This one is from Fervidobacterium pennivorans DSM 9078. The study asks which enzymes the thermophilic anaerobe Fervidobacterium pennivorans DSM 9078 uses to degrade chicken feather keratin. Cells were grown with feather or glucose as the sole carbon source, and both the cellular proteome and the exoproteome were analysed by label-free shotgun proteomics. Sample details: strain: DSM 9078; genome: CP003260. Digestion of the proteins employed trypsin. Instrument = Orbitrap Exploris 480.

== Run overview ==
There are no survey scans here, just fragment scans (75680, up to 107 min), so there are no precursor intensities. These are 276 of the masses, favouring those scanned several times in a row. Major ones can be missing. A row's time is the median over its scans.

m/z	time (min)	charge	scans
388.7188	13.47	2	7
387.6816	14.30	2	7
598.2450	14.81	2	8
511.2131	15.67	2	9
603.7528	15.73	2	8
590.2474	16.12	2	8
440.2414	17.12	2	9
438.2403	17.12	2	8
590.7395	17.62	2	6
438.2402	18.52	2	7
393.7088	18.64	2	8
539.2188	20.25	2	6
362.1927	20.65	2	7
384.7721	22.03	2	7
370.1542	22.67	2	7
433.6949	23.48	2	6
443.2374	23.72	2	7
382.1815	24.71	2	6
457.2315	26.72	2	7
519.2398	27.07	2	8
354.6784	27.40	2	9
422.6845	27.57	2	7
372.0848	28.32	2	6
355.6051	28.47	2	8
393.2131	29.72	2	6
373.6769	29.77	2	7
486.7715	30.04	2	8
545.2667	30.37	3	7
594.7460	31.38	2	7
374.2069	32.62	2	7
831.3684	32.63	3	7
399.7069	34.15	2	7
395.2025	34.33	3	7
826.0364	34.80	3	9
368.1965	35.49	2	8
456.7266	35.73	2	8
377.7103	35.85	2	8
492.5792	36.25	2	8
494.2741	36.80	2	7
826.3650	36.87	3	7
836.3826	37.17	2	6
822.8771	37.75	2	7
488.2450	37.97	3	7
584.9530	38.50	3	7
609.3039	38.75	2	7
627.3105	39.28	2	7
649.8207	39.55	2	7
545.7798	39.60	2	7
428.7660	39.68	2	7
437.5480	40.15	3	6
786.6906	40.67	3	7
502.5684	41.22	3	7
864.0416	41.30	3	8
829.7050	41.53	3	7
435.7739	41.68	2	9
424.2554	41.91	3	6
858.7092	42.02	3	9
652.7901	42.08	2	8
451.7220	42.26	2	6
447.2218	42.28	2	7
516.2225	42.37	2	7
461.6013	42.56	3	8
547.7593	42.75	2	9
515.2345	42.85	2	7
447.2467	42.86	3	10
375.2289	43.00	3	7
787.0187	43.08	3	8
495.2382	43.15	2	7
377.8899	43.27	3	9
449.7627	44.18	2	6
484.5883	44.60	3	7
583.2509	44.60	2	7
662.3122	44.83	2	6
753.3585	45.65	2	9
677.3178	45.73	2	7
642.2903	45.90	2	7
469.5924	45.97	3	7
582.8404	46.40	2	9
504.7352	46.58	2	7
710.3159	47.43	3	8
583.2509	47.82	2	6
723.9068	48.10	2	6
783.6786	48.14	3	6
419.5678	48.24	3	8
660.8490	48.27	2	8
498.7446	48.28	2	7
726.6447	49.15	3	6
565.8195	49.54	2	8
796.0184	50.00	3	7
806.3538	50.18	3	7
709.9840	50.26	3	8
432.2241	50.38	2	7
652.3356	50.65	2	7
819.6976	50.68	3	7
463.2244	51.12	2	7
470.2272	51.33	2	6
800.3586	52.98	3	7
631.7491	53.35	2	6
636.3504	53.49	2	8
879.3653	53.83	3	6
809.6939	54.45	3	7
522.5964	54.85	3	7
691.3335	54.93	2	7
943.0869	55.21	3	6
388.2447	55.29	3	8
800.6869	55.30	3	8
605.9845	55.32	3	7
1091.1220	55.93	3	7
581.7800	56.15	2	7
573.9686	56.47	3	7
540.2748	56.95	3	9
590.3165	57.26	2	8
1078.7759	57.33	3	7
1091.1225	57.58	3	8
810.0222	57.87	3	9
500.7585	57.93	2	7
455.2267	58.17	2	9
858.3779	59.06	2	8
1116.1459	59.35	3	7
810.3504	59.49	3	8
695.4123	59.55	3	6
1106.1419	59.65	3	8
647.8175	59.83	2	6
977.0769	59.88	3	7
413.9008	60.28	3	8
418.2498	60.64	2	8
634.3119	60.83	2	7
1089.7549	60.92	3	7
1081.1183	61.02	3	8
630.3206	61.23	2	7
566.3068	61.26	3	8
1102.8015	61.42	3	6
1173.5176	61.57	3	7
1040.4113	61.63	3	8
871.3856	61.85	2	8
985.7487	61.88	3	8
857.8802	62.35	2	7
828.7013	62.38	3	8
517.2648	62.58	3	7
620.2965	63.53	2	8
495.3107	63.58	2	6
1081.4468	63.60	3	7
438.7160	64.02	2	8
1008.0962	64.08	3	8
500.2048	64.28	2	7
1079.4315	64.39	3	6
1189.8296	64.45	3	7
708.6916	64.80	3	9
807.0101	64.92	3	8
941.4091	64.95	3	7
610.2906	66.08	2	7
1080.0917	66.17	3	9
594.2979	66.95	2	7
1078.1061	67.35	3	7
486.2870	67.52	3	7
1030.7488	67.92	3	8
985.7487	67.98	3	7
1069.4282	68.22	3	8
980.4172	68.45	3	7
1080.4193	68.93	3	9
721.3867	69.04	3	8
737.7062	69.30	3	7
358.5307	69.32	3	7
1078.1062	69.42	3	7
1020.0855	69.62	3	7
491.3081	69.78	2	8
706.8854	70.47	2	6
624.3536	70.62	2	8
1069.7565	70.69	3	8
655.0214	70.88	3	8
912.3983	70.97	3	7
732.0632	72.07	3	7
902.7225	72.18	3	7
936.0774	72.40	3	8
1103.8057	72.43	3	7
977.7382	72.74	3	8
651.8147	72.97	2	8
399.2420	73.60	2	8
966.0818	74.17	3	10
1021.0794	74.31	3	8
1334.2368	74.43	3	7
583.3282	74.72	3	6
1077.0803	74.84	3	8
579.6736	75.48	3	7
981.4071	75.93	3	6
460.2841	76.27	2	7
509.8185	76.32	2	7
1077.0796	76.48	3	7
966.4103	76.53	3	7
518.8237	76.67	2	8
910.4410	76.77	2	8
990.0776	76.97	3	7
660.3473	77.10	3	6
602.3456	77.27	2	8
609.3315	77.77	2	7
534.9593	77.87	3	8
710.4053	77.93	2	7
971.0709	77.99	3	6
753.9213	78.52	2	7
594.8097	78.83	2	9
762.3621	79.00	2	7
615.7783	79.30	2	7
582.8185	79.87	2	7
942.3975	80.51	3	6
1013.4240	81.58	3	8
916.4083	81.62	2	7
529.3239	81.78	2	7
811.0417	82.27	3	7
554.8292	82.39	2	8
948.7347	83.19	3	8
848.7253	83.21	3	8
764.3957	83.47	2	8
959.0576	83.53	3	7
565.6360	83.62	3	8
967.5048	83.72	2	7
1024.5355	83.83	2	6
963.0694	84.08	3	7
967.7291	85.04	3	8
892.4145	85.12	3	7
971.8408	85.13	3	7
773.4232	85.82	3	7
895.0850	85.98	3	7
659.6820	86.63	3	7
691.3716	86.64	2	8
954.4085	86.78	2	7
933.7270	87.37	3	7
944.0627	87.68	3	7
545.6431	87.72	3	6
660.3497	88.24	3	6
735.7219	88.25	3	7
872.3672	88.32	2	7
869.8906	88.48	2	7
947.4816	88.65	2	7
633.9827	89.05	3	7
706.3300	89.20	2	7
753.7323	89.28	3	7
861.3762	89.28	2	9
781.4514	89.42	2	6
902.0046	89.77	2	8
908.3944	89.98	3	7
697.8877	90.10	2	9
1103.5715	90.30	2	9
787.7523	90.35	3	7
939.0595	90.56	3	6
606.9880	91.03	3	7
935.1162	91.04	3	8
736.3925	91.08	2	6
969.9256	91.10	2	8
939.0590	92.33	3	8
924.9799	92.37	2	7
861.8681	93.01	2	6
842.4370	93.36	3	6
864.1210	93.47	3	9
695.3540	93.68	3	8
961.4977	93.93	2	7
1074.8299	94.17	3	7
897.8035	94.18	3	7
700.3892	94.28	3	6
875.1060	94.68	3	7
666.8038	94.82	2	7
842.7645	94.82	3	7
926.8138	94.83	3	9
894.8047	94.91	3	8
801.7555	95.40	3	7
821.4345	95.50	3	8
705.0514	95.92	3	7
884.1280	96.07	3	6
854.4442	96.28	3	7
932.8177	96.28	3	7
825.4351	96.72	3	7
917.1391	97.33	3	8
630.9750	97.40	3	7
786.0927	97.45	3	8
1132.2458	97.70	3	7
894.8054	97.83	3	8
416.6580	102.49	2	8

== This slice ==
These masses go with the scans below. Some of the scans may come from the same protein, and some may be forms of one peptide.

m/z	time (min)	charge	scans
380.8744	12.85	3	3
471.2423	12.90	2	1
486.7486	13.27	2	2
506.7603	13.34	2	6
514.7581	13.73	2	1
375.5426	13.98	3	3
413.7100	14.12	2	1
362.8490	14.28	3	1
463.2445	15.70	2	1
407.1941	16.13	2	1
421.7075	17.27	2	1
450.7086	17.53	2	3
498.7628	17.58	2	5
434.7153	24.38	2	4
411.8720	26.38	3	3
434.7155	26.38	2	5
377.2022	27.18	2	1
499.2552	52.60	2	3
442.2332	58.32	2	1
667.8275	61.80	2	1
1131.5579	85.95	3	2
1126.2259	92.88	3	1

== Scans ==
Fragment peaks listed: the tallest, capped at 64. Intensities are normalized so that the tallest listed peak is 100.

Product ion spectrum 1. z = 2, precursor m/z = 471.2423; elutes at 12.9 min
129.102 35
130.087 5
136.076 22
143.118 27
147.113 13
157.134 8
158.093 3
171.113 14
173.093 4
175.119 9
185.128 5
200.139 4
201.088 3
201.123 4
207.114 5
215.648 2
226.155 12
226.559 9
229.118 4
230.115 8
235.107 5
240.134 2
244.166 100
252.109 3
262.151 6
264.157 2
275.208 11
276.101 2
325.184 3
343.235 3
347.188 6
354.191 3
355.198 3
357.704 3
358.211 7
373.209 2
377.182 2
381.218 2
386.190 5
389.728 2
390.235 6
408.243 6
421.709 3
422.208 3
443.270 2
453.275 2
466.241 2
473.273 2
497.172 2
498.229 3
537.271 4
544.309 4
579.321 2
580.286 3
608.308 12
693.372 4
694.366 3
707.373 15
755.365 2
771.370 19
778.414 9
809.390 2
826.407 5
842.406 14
Putative IDs:
* VAYAM(ox)DKK (firm, 99%)
From: ABC-type dipeptide transport system, periplasmic component (Ferpe_1837, H9UEE5)
Explained peaks:
| m/z | ion |
|---|---|
| 147.11 | y1 |
| 275.21 | y2 |
| 390.24 | y3 |
| 537.27 | y4 |
| 608.31 | y5 |
| 771.37 | y6 |
| 386.19 | y6^2 |
| 842.41 | y7 |
| 421.71 | y7^2 |
| 171.11 | b2 |
| 129.10 | y1-H2O |
| 130.09 | y1-NH3 |
| 373.21 | y3-NH3 |
| 473.27 | y4-CH4SO |
| 544.31 | y5-CH4SO |
| 707.37 | y6-CH4SO |
| 354.19 | y6-CH4SO^2 |
| 377.18 | y6-H2O^2 |
| 778.41 | y7-CH4SO |
| 143.12 | a2 |
| 497.17 | int. YAM(ox)D |
| 136.08 | immonium Y |
| 422.21 | y7^2+i |

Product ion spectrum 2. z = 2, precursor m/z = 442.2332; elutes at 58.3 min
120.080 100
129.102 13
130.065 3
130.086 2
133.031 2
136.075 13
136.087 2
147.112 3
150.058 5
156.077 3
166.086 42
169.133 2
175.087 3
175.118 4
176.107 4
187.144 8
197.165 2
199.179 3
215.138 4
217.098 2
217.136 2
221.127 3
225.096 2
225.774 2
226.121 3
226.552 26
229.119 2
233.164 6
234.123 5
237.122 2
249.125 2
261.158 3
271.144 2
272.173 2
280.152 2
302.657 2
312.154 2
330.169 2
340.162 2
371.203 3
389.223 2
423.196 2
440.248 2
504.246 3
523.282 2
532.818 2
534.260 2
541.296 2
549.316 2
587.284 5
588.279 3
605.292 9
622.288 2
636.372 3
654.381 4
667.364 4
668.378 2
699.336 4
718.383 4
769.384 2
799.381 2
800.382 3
Putative IDs:
* KM(ox)IDTLF (good, 95%)
From: ABC-type dipeptide transport system, periplasmic component (Ferpe_1837, H9UEE5)
Explained peaks:
| m/z | ion |
|---|---|
| 166.09 | y1 |
| 389.22 | b3 |
| 504.25 | b4 |
| 605.29 | b5 |
| 718.38 | b6 |
| 261.16 | y2-H2O |
| 440.25 | b4-CH4SO |
| 541.30 | b5-CH4SO |
| 587.28 | b5-H2O |
| 588.28 | b5-NH3 |
| 654.38 | b6-CH4SO |
| 187.14 | int. TL-CO |
| 215.14 | int. TL |
| 229.12 | int. ID |
| 120.08 | immonium F |

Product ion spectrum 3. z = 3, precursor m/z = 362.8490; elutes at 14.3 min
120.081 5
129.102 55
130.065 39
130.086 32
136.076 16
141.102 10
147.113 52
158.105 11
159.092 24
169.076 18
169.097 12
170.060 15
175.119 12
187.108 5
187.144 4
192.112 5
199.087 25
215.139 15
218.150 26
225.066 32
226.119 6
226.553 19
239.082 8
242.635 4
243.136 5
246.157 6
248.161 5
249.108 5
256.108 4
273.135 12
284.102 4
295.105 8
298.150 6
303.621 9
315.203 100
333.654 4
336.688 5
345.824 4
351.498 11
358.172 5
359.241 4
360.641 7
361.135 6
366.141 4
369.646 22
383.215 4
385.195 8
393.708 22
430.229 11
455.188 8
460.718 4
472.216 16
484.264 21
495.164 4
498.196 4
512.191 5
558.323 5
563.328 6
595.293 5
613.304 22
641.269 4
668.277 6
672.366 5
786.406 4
Putative IDs:
* NWNNKDPAK (firm, 99%)
From: ABC-type dipeptide transport system, periplasmic component (Ferpe_1837, H9UEE5)
Explained peaks:
| m/z | ion |
|---|---|
| 147.11 | y1 |
| 218.15 | y2 |
| 315.20 | y3 |
| 158.11 | y3^2 |
| 430.23 | y4 |
| 558.32 | y5 |
| 672.37 | y6 |
| 336.69 | y6^2 |
| 786.41 | y7 |
| 393.71 | y7^2 |
| 129.10 | y1-H2O |
| 130.09 | y1-NH3 |
| 385.20 | y7-NH3^2 |
| 284.10 | b2-NH3 |
| 512.19 | b4-NH3 |
| 273.14 | a2 |
| 358.17 | int. NKD |
| 472.22 | int. NNKD |
| 159.09 | immonium W |

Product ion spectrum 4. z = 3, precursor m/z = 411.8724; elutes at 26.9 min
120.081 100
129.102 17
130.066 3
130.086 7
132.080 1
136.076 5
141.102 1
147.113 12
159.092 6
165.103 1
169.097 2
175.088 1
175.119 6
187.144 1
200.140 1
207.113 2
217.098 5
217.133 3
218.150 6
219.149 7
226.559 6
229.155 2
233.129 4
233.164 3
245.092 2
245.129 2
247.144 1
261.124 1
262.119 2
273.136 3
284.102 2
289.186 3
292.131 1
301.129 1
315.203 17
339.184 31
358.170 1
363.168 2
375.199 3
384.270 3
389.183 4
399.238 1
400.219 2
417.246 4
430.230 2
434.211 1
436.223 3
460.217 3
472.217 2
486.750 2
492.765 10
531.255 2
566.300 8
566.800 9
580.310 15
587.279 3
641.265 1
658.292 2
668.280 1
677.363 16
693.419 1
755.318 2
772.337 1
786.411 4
Relative to scan 3, this peptide measures about 147.07 Da heavier. Recurring here: that scan's y1, y2, y3, y4 and y7.
Putative IDs:
* FNWNNKDPAK (firm, 99%)
From: ABC-type dipeptide transport system, periplasmic component (Ferpe_1837, H9UEE5)
Explained peaks:
| m/z | ion |
|---|---|
| 147.11 | y1 |
| 218.15 | y2 |
| 315.20 | y3 |
| 430.23 | y4 |
| 786.41 | y7 |
| 486.75 | y8^2 |
| 262.12 | b2 |
| 129.10 | y1-H2O |
| 130.09 | y1-NH3 |
| 200.14 | y2-H2O |
| 245.09 | b2-NH3 |
| 141.10 | int. PA-CO |
| 169.10 | int. PA |
| 273.14 | int. NW-CO |
| 301.13 | int. NW |
| 358.17 | int. NKD |
| 472.22 | int. NNKD |
| 120.08 | immonium F |
| 159.09 | immonium W |

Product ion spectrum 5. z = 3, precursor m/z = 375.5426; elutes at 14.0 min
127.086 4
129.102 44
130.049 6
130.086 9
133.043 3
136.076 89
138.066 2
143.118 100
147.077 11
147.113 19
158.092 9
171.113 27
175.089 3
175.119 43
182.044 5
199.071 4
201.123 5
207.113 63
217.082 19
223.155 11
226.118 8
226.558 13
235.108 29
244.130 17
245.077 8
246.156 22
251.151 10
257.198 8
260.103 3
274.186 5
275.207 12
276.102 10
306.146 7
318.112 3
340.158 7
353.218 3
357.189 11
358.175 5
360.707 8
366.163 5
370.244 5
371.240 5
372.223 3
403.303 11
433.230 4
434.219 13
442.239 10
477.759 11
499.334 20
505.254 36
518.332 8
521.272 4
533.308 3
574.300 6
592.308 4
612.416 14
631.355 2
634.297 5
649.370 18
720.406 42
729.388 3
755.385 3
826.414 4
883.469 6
Against scan 1, this peptide measures about 183.14 Da heavier. The peaks in common include scan 1's y1 and y2. Shifted by that mass, divided by the ion's charge: scan 1's y4 to 720.41 (y6 here), y6^2 to 477.76 (y8^2 here).
Putative IDs:
* AVAYAMDKKK (firm, 99%)
From: ABC-type dipeptide transport system, periplasmic component (Ferpe_1837, H9UEE5)
Explained peaks:
| m/z | ion |
|---|---|
| 147.11 | y1 |
| 275.21 | y2 |
| 403.30 | y3 |
| 518.33 | y4 |
| 649.37 | y5 |
| 720.41 | y6 |
| 360.71 | y6^2 |
| 883.47 | y7 |
| 442.24 | y7^2 |
| 477.76 | y8^2 |
| 171.11 | b2 |
| 129.10 | y1-H2O |
| 130.09 | y1-NH3 |
| 257.20 | y2-H2O |
| 631.36 | y5-H2O |
| 433.23 | y7-H2O^2 |
| 143.12 | a2 |
| 207.11 | int. AY-CO |
| 235.11 | int. AY |
| 244.13 | int. DK |
| 306.15 | int. AYA |
| 318.11 | int. AMD |
| 372.22 | int. DKK |
| 136.08 | immonium Y |

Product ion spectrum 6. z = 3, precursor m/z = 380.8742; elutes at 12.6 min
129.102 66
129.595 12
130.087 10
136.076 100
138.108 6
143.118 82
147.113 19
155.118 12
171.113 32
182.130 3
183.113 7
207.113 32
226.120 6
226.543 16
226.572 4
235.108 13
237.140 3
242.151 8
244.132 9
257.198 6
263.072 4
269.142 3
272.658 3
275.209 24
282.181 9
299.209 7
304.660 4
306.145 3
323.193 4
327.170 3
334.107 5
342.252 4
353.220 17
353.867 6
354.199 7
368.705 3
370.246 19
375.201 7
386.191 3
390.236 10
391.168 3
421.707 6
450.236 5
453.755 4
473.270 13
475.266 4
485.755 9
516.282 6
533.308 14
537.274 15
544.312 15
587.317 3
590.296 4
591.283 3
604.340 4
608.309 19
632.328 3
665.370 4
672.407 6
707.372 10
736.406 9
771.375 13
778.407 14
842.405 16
Against scan 1, this peptide measures about 199.13 Da heavier. The peaks in common include that scan's y2, y3, y4, y5, y6, y6^2, y7 and y7^2. Moved by the same mass: scan 1's b2 to 370.25 (b4 here).
Putative IDs:
* KAVAYAM(ox)DKK (firm, 99%)
From: ABC-type dipeptide transport system, periplasmic component (Ferpe_1837, H9UEE5)
Explained peaks:
| m/z | ion |
|---|---|
| 147.11 | y1 |
| 275.21 | y2 |
| 138.11 | y2^2 |
| 390.24 | y3 |
| 537.27 | y4 |
| 269.14 | y4^2 |
| 608.31 | y5 |
| 304.66 | y5^2 |
| 771.38 | y6 |
| 386.19 | y6^2 |
| 842.41 | y7 |
| 421.71 | y7^2 |
| 299.21 | b3 |
| 370.25 | b4 |
| 533.31 | b5 |
| 604.34 | b6 |
| 129.10 | y1-H2O |
| 130.09 | y1-NH3 |
| 257.20 | y2-H2O |
| 129.60 | y2-NH3^2 |
| 473.27 | y4-CH4SO |
| 237.14 | y4-CH4SO^2 |
| 544.31 | y5-CH4SO |
| 590.30 | y5-H2O |
| 591.28 | y5-NH3 |
| 272.66 | y5-CH4SO^2 |
| 707.37 | y6-CH4SO |
| 778.41 | y7-CH4SO |
| 182.13 | b2-H2O |
| 183.11 | b2-NH3 |
| 282.18 | b3-NH3 |
| 353.22 | b4-NH3 |
| 516.28 | b5-NH3 |
| 587.32 | b6-NH3 |
| 342.25 | a4 |
| 375.20 | precursor-NH3^3 |
| 143.12 | int. AV-CO |
| 171.11 | int. AV |
| 207.11 | int. AY-CO |
| 235.11 | int. AY |
| 242.15 | int. AVA |
| 244.13 | int. DK |
| 263.07 | int. M(ox)D |
| 306.15 | int. AYA |
| 334.11 | int. AM(ox)D |
| 391.17 | int. M(ox)DK |
| 136.08 | immonium Y |

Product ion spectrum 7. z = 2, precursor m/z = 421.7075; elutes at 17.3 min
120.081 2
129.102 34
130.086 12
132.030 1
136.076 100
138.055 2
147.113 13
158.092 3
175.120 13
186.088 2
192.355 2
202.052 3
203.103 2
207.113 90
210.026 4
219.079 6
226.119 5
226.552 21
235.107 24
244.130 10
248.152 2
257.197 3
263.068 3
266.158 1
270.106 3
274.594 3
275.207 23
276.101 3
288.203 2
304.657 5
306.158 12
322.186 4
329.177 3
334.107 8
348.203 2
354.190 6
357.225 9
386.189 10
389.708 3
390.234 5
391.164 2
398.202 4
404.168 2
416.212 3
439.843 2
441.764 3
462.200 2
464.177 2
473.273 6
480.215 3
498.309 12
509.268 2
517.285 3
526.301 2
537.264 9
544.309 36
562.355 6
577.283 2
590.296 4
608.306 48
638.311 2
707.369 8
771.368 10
Relative to scan 1, the neutral mass is about 99.07 Da lighter. Shared peaks include scan 1's y1, y2, y3, y4, y5, y6 and y6^2.
Putative IDs:
* AYAM(ox)DKK (firm, 99%)
From: ABC-type dipeptide transport system, periplasmic component (Ferpe_1837, H9UEE5)
Explained peaks:
| m/z | ion |
|---|---|
| 147.11 | y1 |
| 275.21 | y2 |
| 390.23 | y3 |
| 537.26 | y4 |
| 608.31 | y5 |
| 304.66 | y5^2 |
| 771.37 | y6 |
| 386.19 | y6^2 |
| 235.11 | b2 |
| 129.10 | y1-H2O |
| 130.09 | y1-NH3 |
| 257.20 | y2-H2O |
| 473.27 | y4-CH4SO |
| 544.31 | y5-CH4SO |
| 590.30 | y5-H2O |
| 707.37 | y6-CH4SO |
| 354.19 | y6-CH4SO^2 |
| 207.11 | a2 |
| 389.71 | precursor-CH4SO^2 |
| 219.08 | int. AM(ox) |
| 244.13 | int. DK |
| 263.07 | int. M(ox)D |
| 334.11 | int. AM(ox)D |
| 391.16 | int. M(ox)DK |
| 462.20 | int. AM(ox)DK |
| 136.08 | immonium Y |

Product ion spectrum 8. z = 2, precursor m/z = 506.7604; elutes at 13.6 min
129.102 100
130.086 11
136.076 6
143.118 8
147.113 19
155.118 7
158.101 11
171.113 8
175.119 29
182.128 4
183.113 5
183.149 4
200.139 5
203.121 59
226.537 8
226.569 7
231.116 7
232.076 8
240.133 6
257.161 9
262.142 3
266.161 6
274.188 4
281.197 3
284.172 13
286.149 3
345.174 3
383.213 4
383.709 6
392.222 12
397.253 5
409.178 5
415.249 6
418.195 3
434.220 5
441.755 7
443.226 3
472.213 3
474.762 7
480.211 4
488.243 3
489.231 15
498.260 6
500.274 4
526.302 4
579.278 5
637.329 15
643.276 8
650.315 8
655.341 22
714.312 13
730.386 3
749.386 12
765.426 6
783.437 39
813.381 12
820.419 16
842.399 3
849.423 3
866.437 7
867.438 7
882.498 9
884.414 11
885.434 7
Compared with scan 6, this peptide measures about 128.09 Da lighter. Shared peaks include scan 6's y1. Moved by the same mass: that scan's y3 to 262.14 (y2 here), y4 to 409.18 (y3 here), y5 to 480.21 (y4 here), y6 to 643.28 (y5 here), y7 to 714.31 (y6 here).
Putative IDs:
* KAVAYAM(ox)DK (firm, 99%)
From: ABC-type dipeptide transport system, periplasmic component (Ferpe_1837, H9UEE5)
Explained peaks:
| m/z | ion |
|---|---|
| 147.11 | y1 |
| 262.14 | y2 |
| 409.18 | y3 |
| 480.21 | y4 |
| 643.28 | y5 |
| 714.31 | y6 |
| 813.38 | y7 |
| 884.41 | y8 |
| 200.14 | b2 |
| 129.10 | y1-H2O |
| 130.09 | y1-NH3 |
| 345.17 | y3-CH4SO |
| 579.28 | y5-CH4SO |
| 650.32 | y6-CH4SO |
| 749.39 | y7-CH4SO |
| 820.42 | y8-CH4SO |
| 182.13 | b2-H2O |
| 183.11 | b2-NH3 |
| 281.20 | b3-H2O |
| 474.76 | precursor-CH4SO^2 |
| 136.08 | immonium Y |
Probable co-eluting peptide: MVKEELHK, charge 2, m/z 507.28; its peaks: b2 231.12, y2 284.17, y3 397.25, y4 526.30, y5 655.34, y6 783.44, b7 867.44, y7 882.50

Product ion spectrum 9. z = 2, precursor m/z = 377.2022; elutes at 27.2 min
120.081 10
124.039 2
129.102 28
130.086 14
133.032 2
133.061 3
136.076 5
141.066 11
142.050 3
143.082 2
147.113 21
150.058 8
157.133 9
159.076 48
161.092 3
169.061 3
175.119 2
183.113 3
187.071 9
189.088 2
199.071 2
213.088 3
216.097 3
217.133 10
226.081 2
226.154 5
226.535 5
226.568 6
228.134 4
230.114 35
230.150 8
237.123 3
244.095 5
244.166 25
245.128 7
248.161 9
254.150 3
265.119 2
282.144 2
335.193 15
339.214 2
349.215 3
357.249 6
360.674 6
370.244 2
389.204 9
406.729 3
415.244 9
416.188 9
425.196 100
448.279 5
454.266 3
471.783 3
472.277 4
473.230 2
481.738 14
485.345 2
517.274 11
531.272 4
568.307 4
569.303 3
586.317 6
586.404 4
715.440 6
Putative IDs: unassigned

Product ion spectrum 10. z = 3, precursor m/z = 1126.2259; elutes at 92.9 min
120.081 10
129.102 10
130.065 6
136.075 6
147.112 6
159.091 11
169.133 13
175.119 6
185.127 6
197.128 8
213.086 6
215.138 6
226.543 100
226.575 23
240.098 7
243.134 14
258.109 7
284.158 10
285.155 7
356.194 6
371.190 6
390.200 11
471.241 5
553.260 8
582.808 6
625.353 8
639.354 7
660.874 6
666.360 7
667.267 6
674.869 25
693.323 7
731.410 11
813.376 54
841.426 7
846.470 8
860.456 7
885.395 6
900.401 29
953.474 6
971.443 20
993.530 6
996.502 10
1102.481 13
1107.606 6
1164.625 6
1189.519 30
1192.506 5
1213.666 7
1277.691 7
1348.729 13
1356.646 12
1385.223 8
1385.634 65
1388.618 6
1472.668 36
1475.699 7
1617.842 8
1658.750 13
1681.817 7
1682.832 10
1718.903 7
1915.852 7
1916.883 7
Putative IDs:
* KKM(ox)IDTLFNGLAIEQWSPVSMASPYYNEK (firm, 99%)
From: ABC-type dipeptide transport system, periplasmic component (Ferpe_1837, H9UEE5)
Explained peaks:
| m/z | ion |
|---|---|
| 147.11 | y1 |
| 390.20 | y3 |
| 553.26 | y4 |
| 813.38 | y6 |
| 900.40 | y7 |
| 971.44 | y8 |
| 1102.48 | y9 |
| 1189.52 | y10 |
| 1385.63 | y12 |
| 693.32 | y12^2 |
| 1472.67 | y13 |
| 1658.75 | y14 |
| 1915.85 | y16 |
| 129.10 | b2^2 |
| 846.47 | b7 |
| 993.53 | b8 |
| 1164.63 | b10 |
| 582.81 | b10^2 |
| 1277.69 | b11 |
| 639.35 | b11^2 |
| 1348.73 | b12 |
| 674.87 | b12^2 |
| 731.41 | b13^2 |
| 1718.90 | b15 |
| 996.50 | b17^2 |
| 885.40 | y15-NH3^2 |
| 666.36 | b12-NH3^2 |
| 169.13 | int. PV-CO |
| 185.13 | int. LA |
| 197.13 | int. PV |
| 215.14 | int. TL |
| 240.10 | int. EQ-H2O |
| 243.13 | int. IE |
| 258.11 | int. EQ |
| 284.16 | int. SPV |
| 285.16 | int. NGL |
| 356.19 | int. NGLA |
| 371.19 | int. IEQ |
| 667.27 | int. PYYNE |
| 120.08 | immonium F |
| 136.08 | immonium Y |
| 159.09 | immonium W |

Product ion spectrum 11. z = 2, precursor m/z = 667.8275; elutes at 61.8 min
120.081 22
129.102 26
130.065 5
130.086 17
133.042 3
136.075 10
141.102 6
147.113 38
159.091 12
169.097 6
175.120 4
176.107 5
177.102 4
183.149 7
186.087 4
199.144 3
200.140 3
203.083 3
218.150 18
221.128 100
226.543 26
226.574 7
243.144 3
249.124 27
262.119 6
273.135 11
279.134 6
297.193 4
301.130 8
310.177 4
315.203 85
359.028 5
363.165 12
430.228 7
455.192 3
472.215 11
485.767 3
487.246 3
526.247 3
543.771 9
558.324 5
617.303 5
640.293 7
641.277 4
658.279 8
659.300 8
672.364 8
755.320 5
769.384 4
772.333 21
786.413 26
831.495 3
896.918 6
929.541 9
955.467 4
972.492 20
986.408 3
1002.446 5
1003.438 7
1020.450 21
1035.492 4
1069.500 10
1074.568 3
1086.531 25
Relative to scan 4, this peptide measures about 101.05 Da heavier. Shared peaks include that scan's y1, y2, y3, y4 and y7. Shifted by that mass: scan 4's b2 to 363.17 (b3 here).
Putative IDs:
* TFNWNNKDPAK (firm, 99%)
From: ABC-type dipeptide transport system, periplasmic component (Ferpe_1837, H9UEE5)
Explained peaks:
| m/z | ion |
|---|---|
| 147.11 | y1 |
| 218.15 | y2 |
| 315.20 | y3 |
| 430.23 | y4 |
| 558.32 | y5 |
| 672.36 | y6 |
| 786.41 | y7 |
| 972.49 | y8 |
| 1086.53 | y9 |
| 543.77 | y9^2 |
| 617.30 | y10^2 |
| 249.12 | b2 |
| 363.17 | b3 |
| 1020.45 | b8 |
| 129.10 | y1-H2O |
| 130.09 | y1-NH3 |
| 200.14 | y2-H2O |
| 297.19 | y3-H2O |
| 769.38 | y7-NH3 |
| 955.47 | y8-NH3 |
| 1069.50 | y9-NH3 |
| 1002.45 | b8-H2O |
| 1003.44 | b8-NH3 |
| 221.13 | a2 |
| 141.10 | int. PA-CO |
| 169.10 | int. PA |
| 243.14 | int. NK |
| 262.12 | int. FN |
| 273.14 | int. NW-CO |
| 301.13 | int. NW |
| 472.22 | int. NNKD |
| 120.08 | immonium F |
| 159.09 | immonium W |

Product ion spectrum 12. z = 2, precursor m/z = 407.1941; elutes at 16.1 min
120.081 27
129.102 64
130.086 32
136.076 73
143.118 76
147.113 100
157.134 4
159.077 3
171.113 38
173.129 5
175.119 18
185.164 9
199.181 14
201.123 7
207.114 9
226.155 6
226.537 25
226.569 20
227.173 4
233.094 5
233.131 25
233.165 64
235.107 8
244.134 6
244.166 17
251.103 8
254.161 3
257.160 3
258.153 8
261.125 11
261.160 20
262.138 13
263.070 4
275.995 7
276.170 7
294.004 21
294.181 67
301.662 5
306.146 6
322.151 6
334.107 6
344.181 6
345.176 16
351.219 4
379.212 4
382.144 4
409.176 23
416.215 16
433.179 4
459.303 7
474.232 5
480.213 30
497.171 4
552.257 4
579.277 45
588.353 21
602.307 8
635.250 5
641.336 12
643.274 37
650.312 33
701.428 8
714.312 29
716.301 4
Relative to scan 1, this peptide measures about 128.10 Da lighter. The peaks in common include scan 1's b2 and y1. Shifted by that mass: that scan's y3 to 262.14 (y2 here), y4 to 409.18 (y3 here), y5 to 480.21 (y4 here), y6 to 643.27 (y5 here), y7 to 714.31 (y6 here).
Putative IDs:
* VAYAM(ox)DK (firm, 99%)
From: ABC-type dipeptide transport system, periplasmic component (Ferpe_1837, H9UEE5)
Explained peaks:
| m/z | ion |
|---|---|
| 147.11 | y1 |
| 262.14 | y2 |
| 409.18 | y3 |
| 480.21 | y4 |
| 643.27 | y5 |
| 714.31 | y6 |
| 171.11 | b2 |
| 129.10 | y1-H2O |
| 130.09 | y1-NH3 |
| 345.18 | y3-CH4SO |
| 416.22 | y4-CH4SO |
| 579.28 | y5-CH4SO |
| 650.31 | y6-CH4SO |
| 143.12 | a2 |
| 306.15 | int. AYA |
| 334.11 | int. AM(ox)D |
| 382.14 | int. YAM(ox) |
| 497.17 | int. YAM(ox)D |
| 136.08 | immonium Y |

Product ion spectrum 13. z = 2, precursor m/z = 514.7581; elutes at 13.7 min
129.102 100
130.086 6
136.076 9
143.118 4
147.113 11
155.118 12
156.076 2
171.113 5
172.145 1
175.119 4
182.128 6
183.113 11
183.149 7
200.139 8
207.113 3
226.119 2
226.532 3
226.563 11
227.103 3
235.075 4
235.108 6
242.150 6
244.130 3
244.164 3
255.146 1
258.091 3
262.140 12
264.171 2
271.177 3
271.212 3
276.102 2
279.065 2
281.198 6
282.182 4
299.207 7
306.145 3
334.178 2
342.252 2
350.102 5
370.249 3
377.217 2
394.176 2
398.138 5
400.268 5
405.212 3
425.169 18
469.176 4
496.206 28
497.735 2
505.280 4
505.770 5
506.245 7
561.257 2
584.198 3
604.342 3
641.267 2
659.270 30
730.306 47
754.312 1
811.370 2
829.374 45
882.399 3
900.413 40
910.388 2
Relative to scan 8, the neutral mass is about 16.00 Da heavier. Recurring here: that scan's b2, y1 and y2. Moved by the same mass: that scan's y3 to 425.17, y4 to 496.21, y5 to 659.27, y6 to 730.31, y7 to 829.37.
Putative IDs:
* KAVAYAM(diox)DK (good, 90%)
From: ABC-type dipeptide transport system, periplasmic component (Ferpe_1837, H9UEE5)
Explained peaks:
| m/z | ion |
|---|---|
| 147.11 | y1 |
| 262.14 | y2 |
| 425.17 | y3 |
| 496.21 | y4 |
| 659.27 | y5 |
| 730.31 | y6 |
| 829.37 | y7 |
| 900.41 | y8 |
| 200.14 | b2 |
| 299.21 | b3 |
| 370.25 | b4 |
| 604.34 | b6 |
| 882.40 | b8 |
| 129.10 | y1-H2O |
| 130.09 | y1-NH3 |
| 244.13 | y2-H2O |
| 811.37 | y7-H2O |
| 182.13 | b2-H2O |
| 183.11 | b2-NH3 |
| 281.20 | b3-H2O |
| 282.18 | b3-NH3 |
| 172.15 | a2 |
| 271.21 | a3 |
| 342.25 | a4 |
| 506.25 | precursor-NH3^2 |
| 143.12 | int. AV-CO |
| 171.11 | int. AV |
| 207.11 | int. AY-CO |
| 235.08 | int. AM(diox) |
| 235.11 | int. AY |
| 242.15 | int. AVA |
| 279.07 | int. M(diox)D |
| 306.15 | int. AYA |
| 334.18 | int. VAY |
| 350.10 | int. AM(diox)D |
| 398.14 | int. YAM(diox) |
| 405.21 | int. AVAY |
| 469.18 | int. AYAM(diox) |
| 136.08 | immonium Y |

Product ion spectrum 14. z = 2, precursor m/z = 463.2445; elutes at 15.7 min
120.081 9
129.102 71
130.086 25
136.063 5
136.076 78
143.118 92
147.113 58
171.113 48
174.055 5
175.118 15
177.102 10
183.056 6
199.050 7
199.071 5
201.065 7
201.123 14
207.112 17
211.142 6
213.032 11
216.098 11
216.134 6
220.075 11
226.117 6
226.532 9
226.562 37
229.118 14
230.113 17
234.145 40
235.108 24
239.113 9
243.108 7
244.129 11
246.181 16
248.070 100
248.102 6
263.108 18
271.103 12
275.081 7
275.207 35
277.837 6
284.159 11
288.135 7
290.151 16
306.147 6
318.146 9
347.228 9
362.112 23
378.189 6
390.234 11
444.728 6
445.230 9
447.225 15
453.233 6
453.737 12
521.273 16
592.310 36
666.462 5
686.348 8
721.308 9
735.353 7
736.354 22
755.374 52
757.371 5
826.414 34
Compared with scan 1, this peptide measures about 16.00 Da lighter. Shared peaks include that scan's b2, y1, y2 and y3. Moved by the same mass, divided by the ion's charge: that scan's y4 to 521.27, y5 to 592.31, y6 to 755.37, y6^2 to 378.19, y7 to 826.41.
Putative IDs:
* VAYAMDKK (firm, 99%)
From: ABC-type dipeptide transport system, periplasmic component (Ferpe_1837, H9UEE5)
Explained peaks:
| m/z | ion |
|---|---|
| 147.11 | y1 |
| 275.21 | y2 |
| 390.23 | y3 |
| 521.27 | y4 |
| 592.31 | y5 |
| 755.37 | y6 |
| 378.19 | y6^2 |
| 826.41 | y7 |
| 171.11 | b2 |
| 129.10 | y1-H2O |
| 130.09 | y1-NH3 |
| 143.12 | a2 |
| 136.08 | immonium Y |

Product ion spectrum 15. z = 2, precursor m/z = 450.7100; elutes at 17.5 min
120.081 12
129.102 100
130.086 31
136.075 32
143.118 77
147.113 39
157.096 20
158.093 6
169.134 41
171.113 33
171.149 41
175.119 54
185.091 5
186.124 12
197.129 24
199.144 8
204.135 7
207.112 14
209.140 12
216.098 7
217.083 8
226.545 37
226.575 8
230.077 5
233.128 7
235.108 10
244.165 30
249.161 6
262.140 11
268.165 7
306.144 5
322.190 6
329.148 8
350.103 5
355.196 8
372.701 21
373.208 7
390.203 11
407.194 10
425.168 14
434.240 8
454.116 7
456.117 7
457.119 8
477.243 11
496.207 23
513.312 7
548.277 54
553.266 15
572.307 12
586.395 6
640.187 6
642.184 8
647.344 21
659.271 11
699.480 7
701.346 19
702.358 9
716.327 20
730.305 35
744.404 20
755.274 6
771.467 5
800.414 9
Against scan 13, this peptide measures about 128.10 Da lighter. Recurring here: that scan's y1, y2, y3, y4, y5 and y6. Shifted by that mass: scan 13's b3 to 171.11 (b2 here).
Putative IDs:
* AVAYAM(diox)DK (good, 90%)
From: ABC-type dipeptide transport system, periplasmic component (Ferpe_1837, H9UEE5)
Explained peaks:
| m/z | ion |
|---|---|
| 147.11 | y1 |
| 262.14 | y2 |
| 425.17 | y3 |
| 496.21 | y4 |
| 659.27 | y5 |
| 730.31 | y6 |
| 171.11 | b2 |
| 129.10 | y1-H2O |
| 130.09 | y1-NH3 |
| 143.12 | a2 |
| 306.14 | int. AYA |
| 350.10 | int. AM(diox)D |
| 136.08 | immonium Y |

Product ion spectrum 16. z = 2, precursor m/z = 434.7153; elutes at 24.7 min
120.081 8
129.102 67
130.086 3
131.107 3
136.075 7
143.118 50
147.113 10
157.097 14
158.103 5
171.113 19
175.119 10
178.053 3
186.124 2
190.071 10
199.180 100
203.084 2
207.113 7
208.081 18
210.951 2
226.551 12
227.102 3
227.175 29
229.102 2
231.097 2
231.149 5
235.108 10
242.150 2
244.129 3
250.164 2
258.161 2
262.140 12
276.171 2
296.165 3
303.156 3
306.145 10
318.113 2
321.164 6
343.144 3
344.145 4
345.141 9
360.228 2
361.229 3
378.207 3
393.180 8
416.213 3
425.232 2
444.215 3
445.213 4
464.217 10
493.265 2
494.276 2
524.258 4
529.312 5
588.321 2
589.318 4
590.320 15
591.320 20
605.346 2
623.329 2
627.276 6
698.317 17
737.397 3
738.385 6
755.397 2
Against scan 15, this peptide measures about 31.99 Da lighter. The peaks in common include that scan's b2, y1 and y2. Moved by the same mass: that scan's y3 to 393.18, y4 to 464.22, y5 to 627.28, y6 to 698.32.
Putative IDs:
* AVAYAMDK (firm, 99%)
From: ABC-type dipeptide transport system, periplasmic component (Ferpe_1837, H9UEE5)
Explained peaks:
| m/z | ion |
|---|---|
| 147.11 | y1 |
| 262.14 | y2 |
| 393.18 | y3 |
| 464.22 | y4 |
| 627.28 | y5 |
| 698.32 | y6 |
| 171.11 | b2 |
| 242.15 | b3 |
| 129.10 | y1-H2O |
| 130.09 | y1-NH3 |
| 244.13 | y2-H2O |
| 143.12 | a2 |
| 306.15 | int. AYA |
| 318.11 | int. AMD |
| 136.08 | immonium Y |

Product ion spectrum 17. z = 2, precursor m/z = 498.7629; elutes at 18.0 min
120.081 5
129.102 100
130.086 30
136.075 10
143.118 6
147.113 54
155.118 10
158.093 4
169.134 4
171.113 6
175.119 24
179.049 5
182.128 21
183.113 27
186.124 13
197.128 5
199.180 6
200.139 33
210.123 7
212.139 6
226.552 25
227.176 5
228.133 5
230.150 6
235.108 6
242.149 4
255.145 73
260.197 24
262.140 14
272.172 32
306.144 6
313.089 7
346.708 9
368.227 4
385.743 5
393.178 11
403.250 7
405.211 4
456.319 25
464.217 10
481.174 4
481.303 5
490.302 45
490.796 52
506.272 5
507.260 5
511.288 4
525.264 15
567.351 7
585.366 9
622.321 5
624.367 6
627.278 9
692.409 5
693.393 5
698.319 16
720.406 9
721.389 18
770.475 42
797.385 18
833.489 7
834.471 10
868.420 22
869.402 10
Relative to scan 8, the neutral mass is about 16.00 Da lighter. The peaks in common include that scan's b2, y1 and y2. Shifted by that mass: scan 8's y3 to 393.18, y4 to 464.22, y5 to 627.28, y6 to 698.32, y7 to 797.39.
Putative IDs:
* KAVAYAMDK (firm, 99%)
From: ABC-type dipeptide transport system, periplasmic component (Ferpe_1837, H9UEE5)
Explained peaks:
| m/z | ion |
|---|---|
| 147.11 | y1 |
| 262.14 | y2 |
| 393.18 | y3 |
| 464.22 | y4 |
| 627.28 | y5 |
| 698.32 | y6 |
| 797.39 | y7 |
| 868.42 | y8 |
| 200.14 | b2 |
| 129.10 | y1-H2O |
| 130.09 | y1-NH3 |
| 182.13 | b2-H2O |
| 183.11 | b2-NH3 |
| 242.15 | int. AVA |
| 306.14 | int. AYA |
| 405.21 | int. AVAY |
| 481.17 | int. YAMD |
| 136.08 | immonium Y |

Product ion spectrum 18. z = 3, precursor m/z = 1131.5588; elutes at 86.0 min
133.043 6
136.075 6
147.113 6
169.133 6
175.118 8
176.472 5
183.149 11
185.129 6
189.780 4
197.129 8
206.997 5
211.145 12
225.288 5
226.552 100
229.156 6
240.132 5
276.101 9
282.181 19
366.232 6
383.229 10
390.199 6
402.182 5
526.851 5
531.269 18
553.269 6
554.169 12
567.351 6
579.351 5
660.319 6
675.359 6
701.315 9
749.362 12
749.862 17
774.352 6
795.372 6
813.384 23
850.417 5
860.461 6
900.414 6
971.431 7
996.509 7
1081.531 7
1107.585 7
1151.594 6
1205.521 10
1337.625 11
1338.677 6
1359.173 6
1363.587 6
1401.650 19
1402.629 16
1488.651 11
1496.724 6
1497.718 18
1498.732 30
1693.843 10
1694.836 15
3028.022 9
Against scan 10, this peptide measures about 16.00 Da heavier. The peaks in common include scan 10's b17^2, y1, y3, y4, y6, y7 and y8. Shifted by that mass, divided by the ion's charge: that scan's y10 to 1205.52, y12 to 1401.65, y12^2 to 701.32, y13 to 1488.65.
Putative IDs:
* KKM(ox)IDTLFNGLAIEQWSPVSM(ox)ASPYYNEK (good, 90%)
From: ABC-type dipeptide transport system, periplasmic component (Ferpe_1837, H9UEE5)
Explained peaks:
| m/z | ion |
|---|---|
| 147.11 | y1 |
| 390.20 | y3 |
| 553.27 | y4 |
| 813.38 | y6 |
| 900.41 | y7 |
| 971.43 | y8 |
| 1205.52 | y10 |
| 1401.65 | y12 |
| 701.32 | y12^2 |
| 1488.65 | y13 |
| 1107.59 | b9 |
| 996.51 | b17^2 |
| 795.37 | y6-H2O |
| 136.08 | immonium Y |

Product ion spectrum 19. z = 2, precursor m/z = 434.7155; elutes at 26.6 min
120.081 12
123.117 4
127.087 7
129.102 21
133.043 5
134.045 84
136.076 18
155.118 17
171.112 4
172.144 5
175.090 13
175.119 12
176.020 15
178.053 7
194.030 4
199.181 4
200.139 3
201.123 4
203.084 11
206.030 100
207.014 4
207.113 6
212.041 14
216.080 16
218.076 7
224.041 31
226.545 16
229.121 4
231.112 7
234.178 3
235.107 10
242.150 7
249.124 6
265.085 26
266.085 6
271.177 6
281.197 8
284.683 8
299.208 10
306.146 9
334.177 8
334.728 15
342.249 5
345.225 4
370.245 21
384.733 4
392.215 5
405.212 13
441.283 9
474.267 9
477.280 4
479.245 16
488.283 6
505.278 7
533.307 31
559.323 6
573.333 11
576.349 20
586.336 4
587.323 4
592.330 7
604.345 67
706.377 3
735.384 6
Compared with scan 17, this peptide measures about 128.09 Da lighter. Recurring here: that scan's b2. Shifted by that mass: that scan's y2 to 134.05 (y1 here), y3 to 265.09 (y2 here).
Putative IDs:
* KAVAYAMD (firm, 99%)
From: ABC-type dipeptide transport system, periplasmic component (Ferpe_1837, H9UEE5)
Explained peaks:
| m/z | ion |
|---|---|
| 134.05 | y1 |
| 265.09 | y2 |
| 200.14 | b2 |
| 299.21 | b3 |
| 370.25 | b4 |
| 533.31 | b5 |
| 604.35 | b6 |
| 735.38 | b7 |
| 281.20 | b3-H2O |
| 586.34 | b6-H2O |
| 587.32 | b6-NH3 |
| 172.14 | a2 |
| 342.25 | a4 |
| 576.35 | a6 |
| 242.15 | int. AVA |
| 306.15 | int. AYA |
| 334.18 | int. VAY |
| 405.21 | int. AVAY |
| 136.08 | immonium Y |

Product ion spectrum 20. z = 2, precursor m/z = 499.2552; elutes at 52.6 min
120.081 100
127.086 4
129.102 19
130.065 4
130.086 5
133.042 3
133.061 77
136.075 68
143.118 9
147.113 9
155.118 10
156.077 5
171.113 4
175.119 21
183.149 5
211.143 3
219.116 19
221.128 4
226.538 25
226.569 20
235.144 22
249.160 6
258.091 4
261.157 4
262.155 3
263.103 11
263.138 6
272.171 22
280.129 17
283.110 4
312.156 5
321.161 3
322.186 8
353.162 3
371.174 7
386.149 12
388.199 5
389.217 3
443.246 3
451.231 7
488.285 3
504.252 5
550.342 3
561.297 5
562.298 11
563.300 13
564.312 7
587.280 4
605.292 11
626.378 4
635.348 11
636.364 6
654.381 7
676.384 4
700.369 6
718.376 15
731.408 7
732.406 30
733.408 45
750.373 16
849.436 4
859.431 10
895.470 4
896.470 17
Compared with scan 2, the neutral mass is about 114.04 Da heavier. Recurring here: that scan's b3, b4, b5 and b6. Shifted by that mass: scan 2's y1 to 280.13 (y2 here).
Putative IDs:
* KM(ox)IDTLFN (firm, 99%)
From: ABC-type dipeptide transport system, periplasmic component (Ferpe_1837, H9UEE5)
Explained peaks:
| m/z | ion |
|---|---|
| 133.06 | y1 |
| 280.13 | y2 |
| 389.22 | b3 |
| 504.25 | b4 |
| 605.29 | b5 |
| 718.38 | b6 |
| 263.10 | y2-NH3 |
| 587.28 | b5-H2O |
| 654.38 | b6-CH4SO |
| 700.37 | b6-H2O |
| 443.25 | int. IDTL |
| 120.08 | immonium F |

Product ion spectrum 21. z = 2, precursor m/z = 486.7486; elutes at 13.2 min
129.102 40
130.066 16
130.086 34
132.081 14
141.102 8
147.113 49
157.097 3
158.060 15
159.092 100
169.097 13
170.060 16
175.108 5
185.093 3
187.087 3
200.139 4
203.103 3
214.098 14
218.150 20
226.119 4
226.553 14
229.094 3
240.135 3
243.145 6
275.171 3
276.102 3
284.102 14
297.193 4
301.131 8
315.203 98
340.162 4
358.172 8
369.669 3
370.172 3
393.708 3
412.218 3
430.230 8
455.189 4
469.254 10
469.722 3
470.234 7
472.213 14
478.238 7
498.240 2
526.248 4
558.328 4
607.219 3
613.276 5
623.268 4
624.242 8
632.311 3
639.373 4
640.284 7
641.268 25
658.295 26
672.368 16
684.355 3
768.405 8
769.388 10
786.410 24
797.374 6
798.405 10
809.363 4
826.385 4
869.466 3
Against scan 3, this peptide measures about 114.04 Da lighter. Recurring here: that scan's y1, y2, y3, y4, y5, y6, y7 and y7^2.
Putative IDs:
* WNNKDPAK (firm, 99%)
From: ABC-type dipeptide transport system, periplasmic component (Ferpe_1837, H9UEE5)
Explained peaks:
| m/z | ion |
|---|---|
| 147.11 | y1 |
| 218.15 | y2 |
| 315.20 | y3 |
| 430.23 | y4 |
| 558.33 | y5 |
| 672.37 | y6 |
| 786.41 | y7 |
| 393.71 | y7^2 |
| 301.13 | b2 |
| 658.30 | b5 |
| 826.39 | b7 |
| 129.10 | y1-H2O |
| 130.09 | y1-NH3 |
| 200.14 | y2-H2O |
| 297.19 | y3-H2O |
| 412.22 | y4-H2O |
| 768.41 | y7-H2O |
| 769.39 | y7-NH3 |
| 284.10 | b2-NH3 |
| 640.28 | b5-H2O |
| 641.27 | b5-NH3 |
| 809.36 | b7-NH3 |
| 478.24 | precursor-NH3^2 |
| 141.10 | int. PA-CO |
| 169.10 | int. PA |
| 229.09 | int. NN |
| 243.15 | int. NK |
| 358.17 | int. NKD |
| 472.21 | int. NNKD |
| 159.09 | immonium W |

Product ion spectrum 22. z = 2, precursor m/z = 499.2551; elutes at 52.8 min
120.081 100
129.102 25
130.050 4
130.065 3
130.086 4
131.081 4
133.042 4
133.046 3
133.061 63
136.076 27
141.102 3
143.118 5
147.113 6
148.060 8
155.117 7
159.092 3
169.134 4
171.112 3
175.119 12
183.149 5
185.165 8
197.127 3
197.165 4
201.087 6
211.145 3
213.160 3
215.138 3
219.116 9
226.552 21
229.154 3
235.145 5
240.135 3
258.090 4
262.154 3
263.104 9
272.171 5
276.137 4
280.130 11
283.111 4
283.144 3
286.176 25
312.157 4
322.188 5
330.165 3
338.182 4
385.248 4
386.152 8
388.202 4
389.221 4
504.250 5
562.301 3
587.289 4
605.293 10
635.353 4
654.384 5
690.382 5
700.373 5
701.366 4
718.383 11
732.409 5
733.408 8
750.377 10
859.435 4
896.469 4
Same precursor as scan 20 and at about the same time. Recurring here: that scan's b3, b4, b5, b6, y1 and y2.
Putative IDs:
* KM(ox)IDTLFN (firm, 99%)
From: ABC-type dipeptide transport system, periplasmic component (Ferpe_1837, H9UEE5)
Explained peaks:
| m/z | ion |
|---|---|
| 133.06 | y1 |
| 280.13 | y2 |
| 276.14 | b2 |
| 389.22 | b3 |
| 504.25 | b4 |
| 605.29 | b5 |
| 718.38 | b6 |
| 263.10 | y2-NH3 |
| 587.29 | b5-H2O |
| 654.38 | b6-CH4SO |
| 700.37 | b6-H2O |
| 701.37 | b6-NH3 |
| 690.38 | a6 |
| 197.13 | int. TL-H2O |
| 215.14 | int. TL |
| 312.16 | int. IDT-H2O |
| 330.17 | int. IDT |
| 120.08 | immonium F |

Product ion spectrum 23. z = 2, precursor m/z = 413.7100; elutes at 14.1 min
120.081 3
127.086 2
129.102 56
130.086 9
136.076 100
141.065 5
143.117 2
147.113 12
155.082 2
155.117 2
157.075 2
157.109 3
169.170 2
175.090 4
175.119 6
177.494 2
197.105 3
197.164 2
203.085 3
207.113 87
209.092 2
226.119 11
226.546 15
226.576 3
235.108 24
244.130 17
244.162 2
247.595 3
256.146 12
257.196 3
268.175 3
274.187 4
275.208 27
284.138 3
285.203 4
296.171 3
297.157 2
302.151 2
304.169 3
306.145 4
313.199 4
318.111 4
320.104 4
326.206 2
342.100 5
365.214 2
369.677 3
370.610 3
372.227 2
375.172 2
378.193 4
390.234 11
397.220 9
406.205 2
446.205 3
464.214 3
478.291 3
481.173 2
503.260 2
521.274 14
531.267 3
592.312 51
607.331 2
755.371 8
Relative to scan 7, this peptide measures about 16.00 Da lighter. The peaks in common include scan 7's b2, y1, y2 and y3. Moved by the same mass, divided by the ion's charge: that scan's y4 to 521.27, y5 to 592.31, y6 to 755.37, y6^2 to 378.19.
Putative IDs:
* AYAMDKK (firm, 99%)
From: ABC-type dipeptide transport system, periplasmic component (Ferpe_1837, H9UEE5)
Explained peaks:
| m/z | ion |
|---|---|
| 147.11 | y1 |
| 275.21 | y2 |
| 390.23 | y3 |
| 521.27 | y4 |
| 592.31 | y5 |
| 755.37 | y6 |
| 378.19 | y6^2 |
| 235.11 | b2 |
| 306.15 | b3 |
| 129.10 | y1-H2O |
| 130.09 | y1-NH3 |
| 257.20 | y2-H2O |
| 372.23 | y3-H2O |
| 503.26 | y4-H2O |
| 369.68 | y6-NH3^2 |
| 207.11 | a2 |
| 175.09 | int. AM-CO |
| 203.09 | int. AM |
| 244.13 | int. DK |
| 318.11 | int. AMD |
| 375.17 | int. MDK |
| 446.21 | int. AMDK |
| 481.17 | int. YAMD |
| 136.08 | immonium Y |

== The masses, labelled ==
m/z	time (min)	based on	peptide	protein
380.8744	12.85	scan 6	KAVAYAM(ox)DKK	ABC-type dipeptide transport system, periplasmic component (H9UEE5)
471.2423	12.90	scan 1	VAYAM(ox)DKK	ABC-type dipeptide transport system, periplasmic component (H9UEE5)
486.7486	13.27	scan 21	WNNKDPAK	ABC-type dipeptide transport system, periplasmic component (H9UEE5)
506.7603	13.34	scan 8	KAVAYAM(ox)DK	ABC-type dipeptide transport system, periplasmic component (H9UEE5)
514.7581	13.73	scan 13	KAVAYAM(diox)DK	ABC-type dipeptide transport system, periplasmic component (H9UEE5)
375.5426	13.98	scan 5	AVAYAMDKKK	ABC-type dipeptide transport system, periplasmic component (H9UEE5)
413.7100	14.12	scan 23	AYAMDKK	ABC-type dipeptide transport system, periplasmic component (H9UEE5)
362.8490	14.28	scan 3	NWNNKDPAK	ABC-type dipeptide transport system, periplasmic component (H9UEE5)
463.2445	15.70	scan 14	VAYAMDKK	ABC-type dipeptide transport system, periplasmic component (H9UEE5)
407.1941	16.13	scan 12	VAYAM(ox)DK	ABC-type dipeptide transport system, periplasmic component (H9UEE5)
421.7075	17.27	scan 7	AYAM(ox)DKK	ABC-type dipeptide transport system, periplasmic component (H9UEE5)
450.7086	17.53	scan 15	AVAYAM(diox)DK	ABC-type dipeptide transport system, periplasmic component (H9UEE5)
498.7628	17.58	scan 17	KAVAYAMDK	ABC-type dipeptide transport system, periplasmic component (H9UEE5)
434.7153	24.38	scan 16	AVAYAMDK	ABC-type dipeptide transport system, periplasmic component (H9UEE5)
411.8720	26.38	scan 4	FNWNNKDPAK	ABC-type dipeptide transport system, periplasmic component (H9UEE5)
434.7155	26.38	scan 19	KAVAYAMD	ABC-type dipeptide transport system, periplasmic component (H9UEE5)
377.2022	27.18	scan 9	no label	-
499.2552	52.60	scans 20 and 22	KM(ox)IDTLFN	ABC-type dipeptide transport system, periplasmic component (H9UEE5)
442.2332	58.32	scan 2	KM(ox)IDTLF	ABC-type dipeptide transport system, periplasmic component (H9UEE5)
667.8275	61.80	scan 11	TFNWNNKDPAK	ABC-type dipeptide transport system, periplasmic component (H9UEE5)
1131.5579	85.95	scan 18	KKM(ox)IDTLFNGLAIEQWSPVSM(ox)ASPYYNEK	ABC-type dipeptide transport system, periplasmic component (H9UEE5)
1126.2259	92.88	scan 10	KKM(ox)IDTLFNGLAIEQWSPVSMASPYYNEK	ABC-type dipeptide transport system, periplasmic component (H9UEE5)

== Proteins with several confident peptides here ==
- Scans 1, 2, 3, 4, 5, 6, 7, 8, 10, 11, 12, 13, 14, 15, 16, 17, 18, 19, 20, 21, 22 and 23: 15 peptides of ABC-type dipeptide transport system, periplasmic component (Ferpe_1837, H9UEE5). These scans cover residues 307-317 and 328-365 of its 577 residues.